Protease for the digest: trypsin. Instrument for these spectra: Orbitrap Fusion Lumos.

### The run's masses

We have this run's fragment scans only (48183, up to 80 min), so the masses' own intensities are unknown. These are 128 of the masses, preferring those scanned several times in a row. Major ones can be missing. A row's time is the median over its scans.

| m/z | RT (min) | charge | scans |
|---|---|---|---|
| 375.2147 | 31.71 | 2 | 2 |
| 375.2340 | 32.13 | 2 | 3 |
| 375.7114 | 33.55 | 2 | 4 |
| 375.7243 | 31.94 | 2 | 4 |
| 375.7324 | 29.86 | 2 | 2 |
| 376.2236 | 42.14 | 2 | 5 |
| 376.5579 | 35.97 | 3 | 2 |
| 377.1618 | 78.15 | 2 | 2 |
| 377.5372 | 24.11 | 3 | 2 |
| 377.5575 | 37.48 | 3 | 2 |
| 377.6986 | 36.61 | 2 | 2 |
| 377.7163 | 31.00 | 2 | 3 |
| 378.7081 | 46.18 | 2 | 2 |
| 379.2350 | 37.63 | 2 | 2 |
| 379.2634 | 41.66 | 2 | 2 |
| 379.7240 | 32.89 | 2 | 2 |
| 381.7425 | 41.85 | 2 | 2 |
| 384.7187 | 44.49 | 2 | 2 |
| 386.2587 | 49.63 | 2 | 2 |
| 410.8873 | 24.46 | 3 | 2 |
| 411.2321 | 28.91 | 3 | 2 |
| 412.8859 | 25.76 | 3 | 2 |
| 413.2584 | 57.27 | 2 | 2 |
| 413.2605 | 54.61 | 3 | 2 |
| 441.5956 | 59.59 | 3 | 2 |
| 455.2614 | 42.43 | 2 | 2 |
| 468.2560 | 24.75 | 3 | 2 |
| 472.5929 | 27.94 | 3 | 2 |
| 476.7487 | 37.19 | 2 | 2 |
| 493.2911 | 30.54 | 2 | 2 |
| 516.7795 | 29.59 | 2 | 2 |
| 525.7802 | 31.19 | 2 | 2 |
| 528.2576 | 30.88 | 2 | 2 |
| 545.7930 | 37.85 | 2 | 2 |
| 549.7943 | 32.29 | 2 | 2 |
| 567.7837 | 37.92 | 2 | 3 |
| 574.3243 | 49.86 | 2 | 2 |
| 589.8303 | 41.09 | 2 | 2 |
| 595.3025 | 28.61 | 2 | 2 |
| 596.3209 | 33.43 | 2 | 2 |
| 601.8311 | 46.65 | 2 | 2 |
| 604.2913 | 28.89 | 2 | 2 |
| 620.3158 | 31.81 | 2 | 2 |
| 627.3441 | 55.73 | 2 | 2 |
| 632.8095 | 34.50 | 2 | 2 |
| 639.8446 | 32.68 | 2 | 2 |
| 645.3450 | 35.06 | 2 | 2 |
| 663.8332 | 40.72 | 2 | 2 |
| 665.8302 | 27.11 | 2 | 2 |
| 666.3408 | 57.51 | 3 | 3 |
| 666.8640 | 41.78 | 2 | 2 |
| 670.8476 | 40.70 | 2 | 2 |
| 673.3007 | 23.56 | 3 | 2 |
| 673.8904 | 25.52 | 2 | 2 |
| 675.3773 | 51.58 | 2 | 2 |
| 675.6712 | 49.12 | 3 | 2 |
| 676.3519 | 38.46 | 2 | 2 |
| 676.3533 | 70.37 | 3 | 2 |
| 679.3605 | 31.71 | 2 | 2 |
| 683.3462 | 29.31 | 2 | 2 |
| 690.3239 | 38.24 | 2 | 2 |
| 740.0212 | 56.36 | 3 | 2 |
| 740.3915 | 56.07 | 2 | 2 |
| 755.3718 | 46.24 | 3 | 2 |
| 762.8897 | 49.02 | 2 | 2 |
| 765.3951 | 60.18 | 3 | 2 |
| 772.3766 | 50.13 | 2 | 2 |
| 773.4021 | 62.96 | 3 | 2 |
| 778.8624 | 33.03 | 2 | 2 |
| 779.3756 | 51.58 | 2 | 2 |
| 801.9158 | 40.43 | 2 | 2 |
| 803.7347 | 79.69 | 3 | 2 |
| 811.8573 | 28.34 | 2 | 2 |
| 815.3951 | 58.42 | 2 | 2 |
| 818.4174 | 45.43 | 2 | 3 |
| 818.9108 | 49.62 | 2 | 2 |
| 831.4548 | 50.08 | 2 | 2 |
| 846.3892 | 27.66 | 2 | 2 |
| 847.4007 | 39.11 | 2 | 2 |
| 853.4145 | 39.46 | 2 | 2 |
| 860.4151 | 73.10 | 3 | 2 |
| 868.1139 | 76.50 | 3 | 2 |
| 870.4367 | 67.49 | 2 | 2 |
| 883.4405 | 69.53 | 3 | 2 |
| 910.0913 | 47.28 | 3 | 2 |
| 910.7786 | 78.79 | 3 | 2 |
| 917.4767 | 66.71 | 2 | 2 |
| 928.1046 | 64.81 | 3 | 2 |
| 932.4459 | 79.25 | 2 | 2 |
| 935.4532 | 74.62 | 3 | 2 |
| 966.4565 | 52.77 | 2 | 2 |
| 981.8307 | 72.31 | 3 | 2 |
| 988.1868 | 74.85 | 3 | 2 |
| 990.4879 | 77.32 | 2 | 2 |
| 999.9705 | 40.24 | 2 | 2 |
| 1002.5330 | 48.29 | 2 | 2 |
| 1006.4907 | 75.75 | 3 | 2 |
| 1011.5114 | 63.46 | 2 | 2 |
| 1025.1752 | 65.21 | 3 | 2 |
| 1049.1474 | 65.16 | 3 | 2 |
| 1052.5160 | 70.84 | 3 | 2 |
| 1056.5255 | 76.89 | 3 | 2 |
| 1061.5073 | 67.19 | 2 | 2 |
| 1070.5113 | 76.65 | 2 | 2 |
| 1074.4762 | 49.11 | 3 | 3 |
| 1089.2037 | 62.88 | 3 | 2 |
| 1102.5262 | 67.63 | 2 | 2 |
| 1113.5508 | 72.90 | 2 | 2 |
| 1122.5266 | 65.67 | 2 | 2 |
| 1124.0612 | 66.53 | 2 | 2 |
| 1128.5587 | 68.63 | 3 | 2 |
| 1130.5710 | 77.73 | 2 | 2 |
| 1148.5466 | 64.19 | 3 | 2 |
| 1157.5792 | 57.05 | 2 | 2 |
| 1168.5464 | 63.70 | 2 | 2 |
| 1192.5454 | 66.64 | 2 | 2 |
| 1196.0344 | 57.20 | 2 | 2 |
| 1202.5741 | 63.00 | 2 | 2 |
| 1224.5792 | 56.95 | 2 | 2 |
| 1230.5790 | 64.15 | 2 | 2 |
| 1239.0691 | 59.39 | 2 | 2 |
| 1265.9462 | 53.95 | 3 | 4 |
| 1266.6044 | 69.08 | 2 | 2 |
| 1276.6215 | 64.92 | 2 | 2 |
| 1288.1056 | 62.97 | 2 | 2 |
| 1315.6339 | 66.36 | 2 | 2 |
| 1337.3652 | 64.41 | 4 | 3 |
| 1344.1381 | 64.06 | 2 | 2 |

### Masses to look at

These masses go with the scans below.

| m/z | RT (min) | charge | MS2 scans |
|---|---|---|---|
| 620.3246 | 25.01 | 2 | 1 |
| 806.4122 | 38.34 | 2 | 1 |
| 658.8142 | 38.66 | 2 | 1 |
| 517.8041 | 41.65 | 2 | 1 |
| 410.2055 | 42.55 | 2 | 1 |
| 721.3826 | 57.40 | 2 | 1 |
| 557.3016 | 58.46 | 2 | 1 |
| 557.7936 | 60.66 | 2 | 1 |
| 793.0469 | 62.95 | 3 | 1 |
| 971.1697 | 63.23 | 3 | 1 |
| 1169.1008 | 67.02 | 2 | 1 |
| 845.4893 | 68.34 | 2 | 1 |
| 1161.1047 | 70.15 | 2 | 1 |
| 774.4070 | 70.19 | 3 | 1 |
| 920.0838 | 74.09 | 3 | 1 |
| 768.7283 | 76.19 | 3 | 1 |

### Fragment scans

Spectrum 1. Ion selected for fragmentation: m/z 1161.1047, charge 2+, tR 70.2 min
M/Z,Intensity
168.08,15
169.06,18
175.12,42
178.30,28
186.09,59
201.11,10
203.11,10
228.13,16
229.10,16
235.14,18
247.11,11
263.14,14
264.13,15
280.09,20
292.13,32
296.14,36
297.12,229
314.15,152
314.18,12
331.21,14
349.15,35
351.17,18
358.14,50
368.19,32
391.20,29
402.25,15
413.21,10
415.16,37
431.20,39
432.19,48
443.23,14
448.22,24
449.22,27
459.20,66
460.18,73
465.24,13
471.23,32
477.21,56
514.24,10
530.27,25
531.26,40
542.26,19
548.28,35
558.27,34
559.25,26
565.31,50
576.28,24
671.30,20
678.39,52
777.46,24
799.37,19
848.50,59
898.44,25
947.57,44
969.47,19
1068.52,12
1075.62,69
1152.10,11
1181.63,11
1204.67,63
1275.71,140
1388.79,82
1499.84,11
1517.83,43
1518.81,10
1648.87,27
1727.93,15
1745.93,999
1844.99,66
Assignments:
175.12: y1
331.21: y3
402.25: y4
565.31: y5
678.39: y6
777.46: y7
848.50: y8
947.57: y9
1075.62: y10
1204.67: y11
1275.71: y12
1388.79: y13
1517.83: y14
1648.87: y15
1745.93: y16
1844.99: y17
186.09: b2
314.15: b3
477.21: b4
576.28: b5
314.18: y3-NH3
548.28: y5-NH3
1499.84: y14-H2O
1727.93: y16-H2O
168.08: b2-H2O
169.06: b2-NH3
296.14: b3-H2O
297.12: b3-NH3
459.20: b4-H2O
460.18: b4-NH3
558.27: b5-H2O
559.25: b5-NH3
449.22: a4
1152.10: precursor-H2O 2+
201.11: int. PM-CO
228.13: int. QV
229.10: int. PM
235.14: int. YV-CO
263.14: int. YV
264.13: int. QY-CO
292.13: int. QY
349.15: int. GQY
358.14: int. PME
391.20: int. QYV
448.22: int. GQYV
471.23: int. PMEI
542.26: int. PMEIA
671.30: int. PMEIAE
Peptide: QGQYVPMEIAEQVAVIYAGVR
Confidence: confident
Alternative assignments: none found

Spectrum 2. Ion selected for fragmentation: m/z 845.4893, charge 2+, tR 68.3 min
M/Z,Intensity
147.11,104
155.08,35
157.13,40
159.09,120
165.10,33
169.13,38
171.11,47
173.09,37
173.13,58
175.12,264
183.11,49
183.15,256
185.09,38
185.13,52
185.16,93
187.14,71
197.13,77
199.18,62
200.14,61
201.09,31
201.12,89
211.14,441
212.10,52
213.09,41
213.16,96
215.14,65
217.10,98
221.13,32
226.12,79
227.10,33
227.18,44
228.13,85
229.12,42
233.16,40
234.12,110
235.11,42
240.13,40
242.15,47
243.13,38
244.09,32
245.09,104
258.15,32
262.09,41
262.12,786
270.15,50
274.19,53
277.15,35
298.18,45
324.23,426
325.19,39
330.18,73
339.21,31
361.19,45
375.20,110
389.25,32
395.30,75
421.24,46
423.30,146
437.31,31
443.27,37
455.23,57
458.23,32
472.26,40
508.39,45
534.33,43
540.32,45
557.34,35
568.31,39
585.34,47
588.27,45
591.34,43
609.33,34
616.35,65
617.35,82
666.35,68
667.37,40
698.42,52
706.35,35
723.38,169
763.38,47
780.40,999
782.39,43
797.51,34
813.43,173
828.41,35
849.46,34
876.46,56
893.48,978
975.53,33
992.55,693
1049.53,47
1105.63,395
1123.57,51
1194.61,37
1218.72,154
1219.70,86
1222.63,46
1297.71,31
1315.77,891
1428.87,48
Assignments:
175.12: y1
389.25: y3
609.33: y5
666.35: y6
723.38: y7
780.40: y8
893.48: y9
992.55: y10
1105.63: y11
1218.72: y12
1315.77: y13
262.12: b2
375.20: b3
472.26: b4
585.34: b5
698.42: b6
706.35: y7-NH3
763.38: y8-NH3
876.46: y9-NH3
975.53: y10-NH3
245.09: b2-NH3
455.23: b4-NH3
568.31: b5-NH3
234.12: a2
557.34: a5
171.11: int. LG
183.15: int. LP-CO
185.16: int. LV-CO
187.14: int. TI-CO
197.13: int. TI-H2O
199.18: int. LL-CO
200.14: int. NL-CO
211.14: int. LP
213.16: int. LV
215.14: int. TI
227.18: int. LL
228.13: int. NL
324.23: int. LPL
325.19: int. NLP
423.30: int. PLLV
437.31: int. LPLL
Peptide: FNLPLLVLGGGGYTIR
Confidence: confident
Alternative assignments: none found

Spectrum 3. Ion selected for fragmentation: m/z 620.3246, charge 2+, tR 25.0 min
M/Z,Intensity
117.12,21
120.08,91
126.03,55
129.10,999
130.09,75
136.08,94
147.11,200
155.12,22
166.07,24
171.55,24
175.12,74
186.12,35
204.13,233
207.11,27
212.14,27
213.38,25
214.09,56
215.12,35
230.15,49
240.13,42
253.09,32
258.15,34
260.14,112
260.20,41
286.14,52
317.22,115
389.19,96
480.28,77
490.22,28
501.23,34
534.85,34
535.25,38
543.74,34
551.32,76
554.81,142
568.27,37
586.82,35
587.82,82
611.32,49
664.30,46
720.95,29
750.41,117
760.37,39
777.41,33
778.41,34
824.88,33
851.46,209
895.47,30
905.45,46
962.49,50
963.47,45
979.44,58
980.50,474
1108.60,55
Assignments:
147.11: y1
204.13: y2
317.22: y3
480.28: y4
551.32: y5
750.41: y7
851.46: y8
980.50: y9
1108.60: y10
554.81: y10 2+
260.14: b2
389.19: b3
760.37: b7
129.10: y1-H2O
130.09: y1-NH3
186.12: y2-H2O
962.49: y9-H2O
963.47: y9-NH3
611.32: precursor-H2O 2+
230.15: int. KE-CO
240.13: int. KE-H2O
258.15: int. KE
136.08: imm. Y
Peptide: MKETAQAYLGK
Confidence: confident
Alternative assignments: none found

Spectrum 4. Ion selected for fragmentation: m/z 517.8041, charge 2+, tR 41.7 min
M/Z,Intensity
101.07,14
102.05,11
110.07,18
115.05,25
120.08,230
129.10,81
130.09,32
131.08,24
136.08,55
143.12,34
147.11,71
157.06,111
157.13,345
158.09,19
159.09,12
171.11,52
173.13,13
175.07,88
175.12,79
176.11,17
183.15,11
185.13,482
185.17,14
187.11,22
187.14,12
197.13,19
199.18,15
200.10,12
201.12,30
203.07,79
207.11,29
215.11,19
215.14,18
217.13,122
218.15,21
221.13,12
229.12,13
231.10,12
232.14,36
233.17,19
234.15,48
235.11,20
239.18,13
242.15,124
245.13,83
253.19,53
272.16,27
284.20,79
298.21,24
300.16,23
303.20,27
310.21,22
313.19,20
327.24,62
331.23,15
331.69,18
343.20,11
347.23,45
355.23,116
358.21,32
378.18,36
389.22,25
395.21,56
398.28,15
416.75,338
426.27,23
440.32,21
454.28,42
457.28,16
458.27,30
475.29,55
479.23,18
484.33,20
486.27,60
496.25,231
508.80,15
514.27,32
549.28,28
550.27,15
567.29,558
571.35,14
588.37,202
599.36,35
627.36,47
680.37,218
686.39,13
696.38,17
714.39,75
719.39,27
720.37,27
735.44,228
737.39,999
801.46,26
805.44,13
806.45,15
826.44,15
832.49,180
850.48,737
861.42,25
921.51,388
Assignments:
175.12: y1
232.14: y2
395.21: y3
496.25: y4
567.29: y5
680.37: y6
737.39: y7
850.48: y8
921.51: y9
185.13: b2
298.21: b3
355.23: b4
158.09: y1-NH3
215.11: y2-NH3
378.18: y3-NH3
479.23: y4-NH3
549.28: y5-H2O
331.69: y6-H2O 2+
719.39: y7-H2O
720.37: y7-NH3
157.13: a2
327.24: a4
508.80: precursor-H2O 2+
143.12: int. LG-CO
171.11: int. LG
242.15: int. ALG
284.20: int. LGL
343.20: int. GLAT
136.08: imm. Y
Peptide: IALGLATYGR
Confidence: confident
Alternative assignments: none found

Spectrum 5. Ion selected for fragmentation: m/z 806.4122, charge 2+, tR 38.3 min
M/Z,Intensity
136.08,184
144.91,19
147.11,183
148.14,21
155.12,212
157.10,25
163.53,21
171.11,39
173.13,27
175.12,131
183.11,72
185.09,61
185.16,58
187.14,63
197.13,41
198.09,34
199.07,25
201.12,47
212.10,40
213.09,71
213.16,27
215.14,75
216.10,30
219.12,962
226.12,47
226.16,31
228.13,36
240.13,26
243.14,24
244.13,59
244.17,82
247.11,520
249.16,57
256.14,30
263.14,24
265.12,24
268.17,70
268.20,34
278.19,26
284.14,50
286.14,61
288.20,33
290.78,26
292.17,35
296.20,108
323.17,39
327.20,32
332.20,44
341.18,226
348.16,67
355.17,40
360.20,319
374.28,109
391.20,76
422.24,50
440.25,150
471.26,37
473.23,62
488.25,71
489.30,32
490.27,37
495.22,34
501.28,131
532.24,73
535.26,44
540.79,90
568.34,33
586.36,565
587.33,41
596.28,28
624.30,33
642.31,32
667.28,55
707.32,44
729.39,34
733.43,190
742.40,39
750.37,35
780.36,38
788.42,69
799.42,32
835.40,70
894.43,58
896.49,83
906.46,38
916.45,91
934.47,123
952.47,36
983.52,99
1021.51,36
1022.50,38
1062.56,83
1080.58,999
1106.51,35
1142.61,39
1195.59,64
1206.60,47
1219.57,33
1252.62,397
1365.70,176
Assignments:
147.11: y1
374.28: y3
489.30: y4
586.36: y5
733.43: y6
896.49: y7
983.52: y8
1080.58: y9
540.79: y9 2+
1195.59: y10
1252.62: y11
1365.70: y12
247.11: b2
360.20: b3
532.24: b5
568.34: y5-H2O
1062.56: y9-H2O
183.11: b2-CH4SO
296.20: b3-CH4SO
219.12: a2
332.20: a3
157.10: int. PS-CO
171.11: int. IG
185.09: int. PS
185.16: int. VI-CO
213.09: int. DP
213.16: int. VI
244.13: int. DK
286.14: int. IGD
341.18: int. PDK
348.16: int. PSY
440.25: int. PDKV
488.25: int. FPDK
495.22: int. PSYF
136.08: imm. Y
Peptide: M[Oxidation]VIGDPSYFPDKVK
Confidence: confident
Alternative assignments: none found

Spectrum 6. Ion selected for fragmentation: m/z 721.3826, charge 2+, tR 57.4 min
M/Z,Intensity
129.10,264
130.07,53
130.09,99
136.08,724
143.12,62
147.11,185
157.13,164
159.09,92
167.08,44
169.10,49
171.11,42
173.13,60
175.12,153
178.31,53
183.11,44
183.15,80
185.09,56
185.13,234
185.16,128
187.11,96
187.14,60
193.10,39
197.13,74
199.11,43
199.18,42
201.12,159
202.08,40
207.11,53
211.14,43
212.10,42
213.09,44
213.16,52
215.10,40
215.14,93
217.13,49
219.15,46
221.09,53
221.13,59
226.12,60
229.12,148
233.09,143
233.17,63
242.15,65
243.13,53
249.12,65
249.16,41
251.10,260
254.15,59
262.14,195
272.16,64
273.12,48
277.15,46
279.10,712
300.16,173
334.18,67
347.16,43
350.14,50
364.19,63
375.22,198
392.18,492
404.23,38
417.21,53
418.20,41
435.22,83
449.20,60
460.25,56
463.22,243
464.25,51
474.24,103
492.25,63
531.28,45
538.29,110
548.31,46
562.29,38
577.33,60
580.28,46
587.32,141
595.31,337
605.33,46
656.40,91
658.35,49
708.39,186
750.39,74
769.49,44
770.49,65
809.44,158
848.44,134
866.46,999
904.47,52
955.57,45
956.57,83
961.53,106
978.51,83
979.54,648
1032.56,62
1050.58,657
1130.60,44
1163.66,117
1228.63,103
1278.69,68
Assignments:
147.11: y1
595.31: y5
708.39: y6
809.44: y7
866.46: y8
979.54: y9
1050.58: y10
1163.66: y11
1278.69: y12
279.10: b2
392.18: b3
463.22: b4
129.10: y1-H2O
130.09: y1-NH3
187.11: y2-NH3
848.44: y8-H2O
961.53: y9-H2O
1032.56: y10-H2O
251.10: a2
364.19: a3
435.22: a4
143.12: int. LG-CO
157.13: int. IA-CO
171.11: int. LG
185.13: int. IA
187.14: int. TL-CO
197.13: int. TL-H2O
201.12: int. DI-CO
215.14: int. TL
229.12: int. DI
242.15: int. ALG
249.16: int. YL-CO
254.15: int. LGT-H2O
272.16: int. LGT
277.15: int. YL
300.16: int. DIA
334.18: int. YLG
449.20: int. N[Deamidated]YLG
136.08: imm. Y
Peptide: YDIALGTLN[Deamidated]YLGK
Confidence: probable
Alternative assignments: none found

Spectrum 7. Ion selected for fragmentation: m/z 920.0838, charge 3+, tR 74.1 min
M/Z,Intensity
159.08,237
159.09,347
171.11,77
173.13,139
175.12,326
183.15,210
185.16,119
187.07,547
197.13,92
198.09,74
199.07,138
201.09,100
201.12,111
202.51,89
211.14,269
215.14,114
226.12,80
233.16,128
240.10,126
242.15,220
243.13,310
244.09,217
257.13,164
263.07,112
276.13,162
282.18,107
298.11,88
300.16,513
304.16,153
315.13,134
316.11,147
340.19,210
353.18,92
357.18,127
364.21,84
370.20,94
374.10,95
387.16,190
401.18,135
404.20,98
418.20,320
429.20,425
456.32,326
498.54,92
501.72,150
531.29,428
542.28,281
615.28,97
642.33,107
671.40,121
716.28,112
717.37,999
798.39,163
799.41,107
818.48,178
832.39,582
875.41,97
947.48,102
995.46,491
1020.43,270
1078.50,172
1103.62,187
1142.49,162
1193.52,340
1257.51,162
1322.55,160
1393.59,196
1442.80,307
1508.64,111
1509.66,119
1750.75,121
Assignments:
175.12: y1
304.16: y2
418.20: y3
531.29: y4
717.37: y5
832.39: y6
995.46: y7
187.07: b2
300.16: b3
429.20: b4
542.28: b5
798.39: b7
401.18: y3-NH3
159.08: a2
215.14: int. LE-CO
242.15: int. LQ
243.13: int. LE
244.09: int. QD
257.13: int. QQ
276.13: int. QF
357.18: int. IQD
370.20: int. LQQ
159.09: imm. W
Peptide: DALELQQFIQDSEDMYDWLNER
Confidence: confident
Alternative assignments: none found

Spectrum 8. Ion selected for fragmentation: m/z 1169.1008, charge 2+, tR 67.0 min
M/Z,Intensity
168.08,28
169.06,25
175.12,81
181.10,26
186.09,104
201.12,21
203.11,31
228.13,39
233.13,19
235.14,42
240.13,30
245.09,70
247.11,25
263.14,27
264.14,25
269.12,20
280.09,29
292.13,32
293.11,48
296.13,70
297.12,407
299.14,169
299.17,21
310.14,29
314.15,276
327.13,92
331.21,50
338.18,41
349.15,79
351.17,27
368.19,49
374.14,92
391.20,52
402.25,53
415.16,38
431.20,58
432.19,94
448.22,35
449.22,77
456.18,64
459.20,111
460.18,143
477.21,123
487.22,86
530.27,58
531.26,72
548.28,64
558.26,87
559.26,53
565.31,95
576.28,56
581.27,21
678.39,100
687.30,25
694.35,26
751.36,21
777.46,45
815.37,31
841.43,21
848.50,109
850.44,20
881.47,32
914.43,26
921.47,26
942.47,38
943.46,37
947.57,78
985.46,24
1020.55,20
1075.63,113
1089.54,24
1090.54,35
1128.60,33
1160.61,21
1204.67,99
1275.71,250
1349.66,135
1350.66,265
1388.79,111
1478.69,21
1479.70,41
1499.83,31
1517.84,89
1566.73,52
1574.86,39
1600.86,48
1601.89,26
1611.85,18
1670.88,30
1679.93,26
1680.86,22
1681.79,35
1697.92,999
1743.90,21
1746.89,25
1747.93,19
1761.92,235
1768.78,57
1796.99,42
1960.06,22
Against scan 1, this peptide measures about 15.99 Da heavier. Shared peaks include that scan's y7, y8, y9, y10, y11, y12, y13 and y14. Moved by the same mass: scan 1's y16 to 1761.92.
Assignments:
175.12: y1
331.21: y3
402.25: y4
565.31: y5
678.39: y6
777.46: y7
848.50: y8
947.57: y9
1075.63: y10
1204.67: y11
1275.71: y12
1388.79: y13
1517.84: y14
1761.92: y16
881.47: y16 2+
186.09: b2
314.15: b3
477.21: b4
576.28: b5
548.28: y5-NH3
1499.83: y14-H2O
1697.92: y16-CH4SO
1743.90: y16-H2O
1796.99: y17-CH4SO
1960.06: y18-CH4SO
168.08: b2-H2O
169.06: b2-NH3
296.13: b3-H2O
297.12: b3-NH3
459.20: b4-H2O
460.18: b4-NH3
558.26: b5-H2O
449.22: a4
228.13: int. QV
235.14: int. YV-CO
245.09: int. PM[Oxidation]
263.14: int. YV
264.14: int. QY-CO
292.13: int. QY
349.15: int. GQY
374.14: int. PM[Oxidation]E
391.20: int. QYV
448.22: int. GQYV
487.22: int. PM[Oxidation]EI
687.30: int. PM[Oxidation]EIAE
Peptide: QGQYVPM[Oxidation]EIAEQVAVIYAGVR
Confidence: confident
Alternative assignments: none found
Likely also present: YYEVSESEPYFTFLNEYR, charge 2, m/z 1168.52; its peaks: b2 327.13, y2 338.18, b3 456.18, y4 581.27, y5 694.35, y7 942.47, y8 1089.54, y10 1349.66, y11 1478.69

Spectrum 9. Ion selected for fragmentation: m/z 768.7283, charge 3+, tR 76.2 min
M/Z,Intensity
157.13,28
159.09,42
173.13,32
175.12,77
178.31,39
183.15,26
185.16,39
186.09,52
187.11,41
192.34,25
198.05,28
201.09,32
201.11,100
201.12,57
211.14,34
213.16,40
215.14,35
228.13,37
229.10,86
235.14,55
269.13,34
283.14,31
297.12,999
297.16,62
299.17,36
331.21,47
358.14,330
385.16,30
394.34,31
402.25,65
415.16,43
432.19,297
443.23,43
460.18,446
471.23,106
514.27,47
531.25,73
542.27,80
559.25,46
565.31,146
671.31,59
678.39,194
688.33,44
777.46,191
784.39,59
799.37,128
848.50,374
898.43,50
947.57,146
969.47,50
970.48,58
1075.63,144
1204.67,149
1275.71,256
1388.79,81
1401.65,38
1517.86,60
Against scan 1, this peptide measures about 17.03 Da lighter. Shared peaks include that scan's y6, y7, y8, y9, y10, y11, y12 and y13. Shifted by that mass: scan 1's b3 to 297.12, b4 to 460.18, b5 to 559.25.
Assignments:
175.12: y1
331.21: y3
402.25: y4
565.31: y5
678.39: y6
777.46: y7
848.50: y8
947.57: y9
1075.63: y10
1204.67: y11
1275.71: y12
1388.79: y13
297.12: b3
460.18: b4
559.25: b5
432.19: a4
531.25: a5
185.16: int. VI-CO
186.09: int. GQ
201.09: int. AE
201.11: int. PM-CO
213.16: int. VI
228.13: int. QV
229.10: int. PM
299.17: int. QVA
358.14: int. PME
471.23: int. PMEI
542.27: int. PMEIA
671.31: int. PMEIAE
Peptide: [Gln->pyro-Glu]-QGQYVPMEIAEQVAVIYAGVR
Confidence: confident
Alternative assignments: none found

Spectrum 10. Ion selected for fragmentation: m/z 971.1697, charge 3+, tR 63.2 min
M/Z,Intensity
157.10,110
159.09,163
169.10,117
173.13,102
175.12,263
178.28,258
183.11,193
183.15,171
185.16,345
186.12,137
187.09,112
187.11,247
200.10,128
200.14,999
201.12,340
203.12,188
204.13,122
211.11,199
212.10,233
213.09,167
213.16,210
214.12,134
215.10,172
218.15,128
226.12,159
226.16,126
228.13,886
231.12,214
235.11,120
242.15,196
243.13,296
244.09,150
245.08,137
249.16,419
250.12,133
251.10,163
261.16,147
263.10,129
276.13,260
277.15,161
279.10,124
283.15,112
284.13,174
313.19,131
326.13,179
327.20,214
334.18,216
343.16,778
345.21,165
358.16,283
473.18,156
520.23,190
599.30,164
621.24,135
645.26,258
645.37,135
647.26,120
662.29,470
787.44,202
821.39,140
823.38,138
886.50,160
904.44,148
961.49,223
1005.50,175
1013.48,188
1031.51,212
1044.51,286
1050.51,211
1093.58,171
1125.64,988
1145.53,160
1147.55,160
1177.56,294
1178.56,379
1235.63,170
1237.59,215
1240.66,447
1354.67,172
Assignments: no ion series assigned
Peptide: no peptide assigned

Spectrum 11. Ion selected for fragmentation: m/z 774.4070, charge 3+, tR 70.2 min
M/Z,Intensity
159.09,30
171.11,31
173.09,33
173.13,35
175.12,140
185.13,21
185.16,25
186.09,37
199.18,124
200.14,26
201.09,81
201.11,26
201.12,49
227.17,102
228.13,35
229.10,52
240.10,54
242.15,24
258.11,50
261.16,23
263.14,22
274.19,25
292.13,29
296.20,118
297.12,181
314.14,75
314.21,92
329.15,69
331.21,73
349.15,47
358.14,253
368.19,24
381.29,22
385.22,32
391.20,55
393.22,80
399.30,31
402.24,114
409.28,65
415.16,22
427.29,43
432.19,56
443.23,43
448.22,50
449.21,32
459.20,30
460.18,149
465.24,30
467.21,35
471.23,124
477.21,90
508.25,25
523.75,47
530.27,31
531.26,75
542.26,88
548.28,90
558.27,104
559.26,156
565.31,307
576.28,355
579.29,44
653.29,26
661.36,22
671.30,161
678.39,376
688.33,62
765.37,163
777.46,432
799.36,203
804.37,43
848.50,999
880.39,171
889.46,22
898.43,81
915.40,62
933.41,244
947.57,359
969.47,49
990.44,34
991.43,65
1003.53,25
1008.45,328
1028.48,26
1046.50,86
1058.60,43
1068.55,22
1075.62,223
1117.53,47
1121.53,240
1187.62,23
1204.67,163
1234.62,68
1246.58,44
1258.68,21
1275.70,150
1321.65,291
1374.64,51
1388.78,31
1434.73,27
Same neutral mass as scan 1, at another charge and at about the same time. Shared peaks include that scan's y6, y7, y8, y9, y10, y11, y12 and y13.
Assignments:
175.12: y1
274.19: y2
331.21: y3
402.24: y4
565.31: y5
678.39: y6
777.46: y7
848.50: y8
947.57: y9
1075.62: y10
1204.67: y11
1275.70: y12
1388.78: y13
1068.55: y19 2+
186.09: b2
314.14: b3
477.21: b4
576.28: b5
804.37: b7
933.41: b8
1046.50: b9
1117.53: b10
1246.58: b11
1374.64: b12
385.22: y4-NH3
548.28: y5-NH3
661.36: y6-NH3
1058.60: y10-NH3
1258.68: y12-NH3
297.12: b3-NH3
459.20: b4-H2O
460.18: b4-NH3
558.27: b5-H2O
915.40: b8-H2O
1028.48: b9-H2O
449.21: a4
171.11: int. VA
173.09: int. AE-CO
185.13: int. IA
200.14: int. QV-CO
201.09: int. AE
201.11: int. PM-CO
228.13: int. QV
229.10: int. PM
240.10: int. EQ-H2O
258.11: int. EQ
263.14: int. YV
292.13: int. QY
329.15: int. AEQ
349.15: int. GQY
358.14: int. PME
391.20: int. QYV
448.22: int. GQYV
471.23: int. PMEI
542.26: int. PMEIA
671.30: int. PMEIAE
Peptide: QGQYVPMEIAEQVAVIYAGVR
Confidence: confident
Alternative assignments: none found
Likely also present: ILSLIQDWADAFR, charge 2, m/z 774.42; its peaks: b2 227.17, b3 314.21, y3 393.22, b4 427.29, y4 508.25, y5 579.29, y6 765.37, y7 880.39, y8 1008.45, y9 1121.53, y10 1234.62, y11 1321.65, y12 1434.73

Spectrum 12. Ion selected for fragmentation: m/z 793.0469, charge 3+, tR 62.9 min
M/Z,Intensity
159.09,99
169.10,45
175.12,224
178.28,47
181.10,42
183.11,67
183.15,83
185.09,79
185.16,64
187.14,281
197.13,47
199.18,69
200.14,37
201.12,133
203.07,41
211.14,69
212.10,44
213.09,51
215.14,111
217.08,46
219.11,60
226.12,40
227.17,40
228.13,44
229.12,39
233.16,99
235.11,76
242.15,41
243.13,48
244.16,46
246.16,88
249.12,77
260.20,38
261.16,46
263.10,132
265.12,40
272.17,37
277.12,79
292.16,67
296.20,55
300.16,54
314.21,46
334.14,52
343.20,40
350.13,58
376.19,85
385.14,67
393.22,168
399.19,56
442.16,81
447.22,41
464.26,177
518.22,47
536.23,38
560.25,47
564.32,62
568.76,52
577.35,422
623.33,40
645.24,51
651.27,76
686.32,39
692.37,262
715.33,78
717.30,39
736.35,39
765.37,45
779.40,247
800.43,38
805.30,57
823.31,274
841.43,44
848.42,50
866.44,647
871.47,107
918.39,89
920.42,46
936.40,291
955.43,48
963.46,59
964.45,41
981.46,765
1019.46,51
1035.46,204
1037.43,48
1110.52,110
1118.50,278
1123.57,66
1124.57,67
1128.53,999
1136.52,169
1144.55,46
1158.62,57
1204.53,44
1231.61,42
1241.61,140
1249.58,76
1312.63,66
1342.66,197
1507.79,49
Assignments:
175.12: y1
246.16: y2
393.22: y3
464.26: y4
577.35: y5
692.37: y6
779.40: y7
866.44: y8
981.46: y9
1128.53: y10
1241.61: y11
1342.66: y12
292.16: b2
536.23: b4
651.27: b5
823.31: b7
936.40: b8
1035.46: b9
1136.52: b10
568.76: b10 2+
1249.58: b11
376.19: y3-NH3
848.42: y8-H2O
963.46: y9-H2O
964.45: y9-NH3
1110.52: y10-H2O
518.22: b4-H2O
805.30: b7-H2O
918.39: b8-H2O
1118.50: b10-H2O
183.11: int. VT-H2O
187.14: int. TI-CO
197.13: int. TI-H2O
201.12: int. VT
203.07: int. DS
215.14: int. TI
219.11: int. AF
229.12: int. DL
233.16: int. IF-CO
235.11: int. FD-CO
261.16: int. IF
263.10: int. FD
296.20: int. LVT-H2O
300.16: int. DLA
314.21: int. LVT
350.13: int. FDS
447.22: int. DLAF
Peptide: YKDEDGDLVTIFDSSDLAFAR
Confidence: confident
Alternative assignments: none found

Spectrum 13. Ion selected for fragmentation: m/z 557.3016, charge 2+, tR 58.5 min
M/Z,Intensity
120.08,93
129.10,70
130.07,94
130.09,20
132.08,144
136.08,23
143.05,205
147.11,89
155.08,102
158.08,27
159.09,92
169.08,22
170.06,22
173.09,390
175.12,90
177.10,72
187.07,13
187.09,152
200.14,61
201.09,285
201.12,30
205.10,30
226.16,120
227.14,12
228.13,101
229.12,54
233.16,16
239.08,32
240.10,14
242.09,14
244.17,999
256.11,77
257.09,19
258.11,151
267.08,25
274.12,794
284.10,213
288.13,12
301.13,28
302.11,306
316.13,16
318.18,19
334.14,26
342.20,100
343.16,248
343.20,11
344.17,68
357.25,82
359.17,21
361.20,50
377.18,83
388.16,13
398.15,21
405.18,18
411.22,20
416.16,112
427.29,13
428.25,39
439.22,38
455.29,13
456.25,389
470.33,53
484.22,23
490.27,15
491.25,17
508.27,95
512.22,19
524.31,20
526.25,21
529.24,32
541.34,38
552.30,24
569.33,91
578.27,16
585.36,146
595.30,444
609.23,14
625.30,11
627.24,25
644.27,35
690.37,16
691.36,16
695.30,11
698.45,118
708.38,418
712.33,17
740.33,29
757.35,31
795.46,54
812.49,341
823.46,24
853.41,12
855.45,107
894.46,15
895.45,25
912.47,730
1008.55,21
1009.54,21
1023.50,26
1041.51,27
Assignments:
147.11: y1
244.17: y2
357.25: y3
470.33: y4
585.36: y5
698.45: y6
812.49: y7
302.11: b2
416.16: b3
529.24: b4
644.27: b5
757.35: b6
129.10: y1-H2O
130.09: y1-NH3
226.16: y2-H2O
227.14: y2-NH3
795.46: y7-NH3
284.10: b2-H2O
398.15: b3-H2O
512.22: b4-NH3
627.24: b5-NH3
740.33: b6-NH3
853.41: b7-NH3
274.12: a2
388.16: a3
342.20: int. IDL
343.16: int. NID
455.29: int. IDLI
456.25: int. NIDL
159.09: imm. W
Peptide: DWNIDLIPK
Confidence: confident
Alternative assignments: none found
Likely also present: AEGFLSFWR, charge 2, m/z 556.78; its peaks: y1 175.12, b2 201.09, b3 258.11, y2 361.20, b4 405.18, y3 508.27, y4 595.30, y5 708.38, y6 855.45, y7 912.47, y8 1041.51

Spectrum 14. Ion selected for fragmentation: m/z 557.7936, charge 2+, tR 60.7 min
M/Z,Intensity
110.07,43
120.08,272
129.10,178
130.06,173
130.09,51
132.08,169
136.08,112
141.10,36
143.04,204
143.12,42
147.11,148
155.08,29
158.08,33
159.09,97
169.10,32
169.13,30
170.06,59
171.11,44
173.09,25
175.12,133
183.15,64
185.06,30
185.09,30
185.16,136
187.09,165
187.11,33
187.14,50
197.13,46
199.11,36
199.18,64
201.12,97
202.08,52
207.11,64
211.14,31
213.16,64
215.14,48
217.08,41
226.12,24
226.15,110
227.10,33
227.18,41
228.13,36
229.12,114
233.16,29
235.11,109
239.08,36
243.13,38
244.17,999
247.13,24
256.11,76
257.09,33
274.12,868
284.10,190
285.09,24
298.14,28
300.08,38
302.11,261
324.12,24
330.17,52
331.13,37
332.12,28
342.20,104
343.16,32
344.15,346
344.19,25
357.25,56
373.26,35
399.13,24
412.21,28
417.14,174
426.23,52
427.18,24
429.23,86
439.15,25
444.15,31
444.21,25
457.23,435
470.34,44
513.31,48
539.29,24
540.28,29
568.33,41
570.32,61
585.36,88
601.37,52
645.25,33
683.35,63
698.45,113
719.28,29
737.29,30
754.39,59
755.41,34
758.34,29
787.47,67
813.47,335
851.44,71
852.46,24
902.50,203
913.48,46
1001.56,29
Against scan 13, the neutral mass is about 0.98 Da heavier. The peaks in common include scan 13's b2, y1, y2, y3, y4, y5 and y6. Shifted by that mass: scan 13's b3 to 417.14, b5 to 645.25, b6 to 758.34, y7 to 813.47.
Assignments:
147.11: y1
244.17: y2
357.25: y3
470.34: y4
585.36: y5
698.45: y6
813.47: y7
302.11: b2
417.14: b3
645.25: b5
758.34: b6
129.10: y1-H2O
130.09: y1-NH3
226.15: y2-H2O
284.10: b2-H2O
399.13: b3-H2O
274.12: a2
342.20: int. IDL
344.15: int. N[Deamidated]ID
457.23: int. N[Deamidated]IDL
159.09: imm. W
Peptide: DWN[Deamidated]IDLIPK
Confidence: confident
Alternative assignments: none found

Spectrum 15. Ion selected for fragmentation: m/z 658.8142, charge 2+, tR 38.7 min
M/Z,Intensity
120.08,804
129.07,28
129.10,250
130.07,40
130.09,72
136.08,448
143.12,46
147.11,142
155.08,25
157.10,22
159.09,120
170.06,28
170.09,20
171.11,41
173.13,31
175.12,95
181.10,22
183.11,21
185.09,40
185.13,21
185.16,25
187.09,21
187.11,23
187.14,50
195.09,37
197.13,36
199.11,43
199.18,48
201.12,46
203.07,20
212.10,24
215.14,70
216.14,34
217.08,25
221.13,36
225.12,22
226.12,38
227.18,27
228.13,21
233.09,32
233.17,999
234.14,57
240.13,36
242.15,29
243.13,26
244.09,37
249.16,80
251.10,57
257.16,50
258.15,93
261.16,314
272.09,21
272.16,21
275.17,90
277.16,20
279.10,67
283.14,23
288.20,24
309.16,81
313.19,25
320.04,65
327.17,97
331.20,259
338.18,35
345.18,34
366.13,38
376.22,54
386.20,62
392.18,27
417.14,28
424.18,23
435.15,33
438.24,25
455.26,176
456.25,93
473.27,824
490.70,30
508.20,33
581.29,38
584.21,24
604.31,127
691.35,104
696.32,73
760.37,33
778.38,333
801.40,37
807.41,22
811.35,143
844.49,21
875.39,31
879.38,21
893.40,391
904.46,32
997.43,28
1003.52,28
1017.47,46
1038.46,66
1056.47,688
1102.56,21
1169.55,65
Assignments:
147.11: y1
275.17: y2
376.22: y3
473.27: y4
604.31: y5
691.35: y6
778.38: y7
893.40: y8
1056.47: y9
1169.55: y10
261.16: b2
129.10: y1-H2O
130.09: y1-NH3
257.16: y2-H2O
258.15: y2-NH3
455.26: y4-H2O
456.25: y4-NH3
760.37: y7-H2O
875.39: y8-H2O
1038.46: y9-H2O
233.17: a2
171.11: int. PT-CO
181.10: int. PT-H2O
199.11: int. PT
203.07: int. DS
249.16: int. LY-CO
251.10: int. YD-CO
277.16: int. LY
279.10: int. YD
309.16: int. PTQ-H2O
327.17: int. PTQ
366.13: int. YDS
392.18: int. LYD
120.08: imm. F
136.08: imm. Y
Peptide: FLYDSSMPTQK
Confidence: confident
Alternative assignments: none found

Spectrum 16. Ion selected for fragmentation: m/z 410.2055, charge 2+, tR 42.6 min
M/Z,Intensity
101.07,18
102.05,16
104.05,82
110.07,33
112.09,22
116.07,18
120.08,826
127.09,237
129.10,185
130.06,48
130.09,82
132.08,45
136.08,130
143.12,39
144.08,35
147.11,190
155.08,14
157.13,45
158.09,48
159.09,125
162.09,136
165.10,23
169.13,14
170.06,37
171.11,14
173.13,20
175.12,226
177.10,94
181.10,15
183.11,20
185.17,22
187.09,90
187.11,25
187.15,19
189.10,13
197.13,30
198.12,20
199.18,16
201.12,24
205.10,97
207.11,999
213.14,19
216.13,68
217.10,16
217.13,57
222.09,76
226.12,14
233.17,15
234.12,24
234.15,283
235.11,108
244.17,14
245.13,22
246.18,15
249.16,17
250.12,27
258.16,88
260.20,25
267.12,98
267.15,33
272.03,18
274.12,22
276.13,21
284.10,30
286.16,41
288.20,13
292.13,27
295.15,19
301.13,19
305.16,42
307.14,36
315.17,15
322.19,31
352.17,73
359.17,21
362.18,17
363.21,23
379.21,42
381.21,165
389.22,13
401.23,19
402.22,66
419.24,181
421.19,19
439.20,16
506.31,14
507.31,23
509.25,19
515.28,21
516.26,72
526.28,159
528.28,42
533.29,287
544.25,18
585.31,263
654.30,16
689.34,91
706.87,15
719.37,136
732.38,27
Assignments:
147.11: y1
234.15: y2
381.21: y3
528.28: y4
585.31: y5
732.38: y6
235.11: b2
292.13: b3
439.20: b4
129.10: y1-H2O
130.09: y1-NH3
216.13: y2-H2O
363.21: y3-H2O
217.10: b2-H2O
274.12: b3-H2O
421.19: b4-H2O
207.11: a2
177.10: int. FG-CO
205.10: int. FG
267.15: int. FF-CO
295.15: int. FF
352.17: int. FGF
120.08: imm. F
Peptide: SFGFFSK
Confidence: probable
Alternative assignments: none found

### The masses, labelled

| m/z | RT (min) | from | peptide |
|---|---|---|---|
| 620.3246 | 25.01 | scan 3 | MKETAQAYLGK |
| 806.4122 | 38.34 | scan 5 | M[Oxidation]VIGDPSYFPDKVK |
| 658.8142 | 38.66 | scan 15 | FLYDSSMPTQK |
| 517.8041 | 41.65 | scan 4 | IALGLATYGR |
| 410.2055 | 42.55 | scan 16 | SFGFFSK |
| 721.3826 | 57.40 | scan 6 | YDIALGTLN[Deamidated]YLGK |
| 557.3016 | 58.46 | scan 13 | DWNIDLIPK |
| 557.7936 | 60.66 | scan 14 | DWN[Deamidated]IDLIPK |
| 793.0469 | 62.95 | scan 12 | YKDEDGDLVTIFDSSDLAFAR |
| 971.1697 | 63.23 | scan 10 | unassigned |
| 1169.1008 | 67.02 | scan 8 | QGQYVPM[Oxidation]EIAEQVAVIYAGVR |
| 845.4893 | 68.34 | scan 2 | FNLPLLVLGGGGYTIR |
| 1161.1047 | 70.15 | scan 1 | QGQYVPMEIAEQVAVIYAGVR |
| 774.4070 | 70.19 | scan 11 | QGQYVPMEIAEQVAVIYAGVR |
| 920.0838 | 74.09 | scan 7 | DALELQQFIQDSEDMYDWLNER |
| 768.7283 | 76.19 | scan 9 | [Gln->pyro-Glu]-QGQYVPMEIAEQVAVIYAGVR |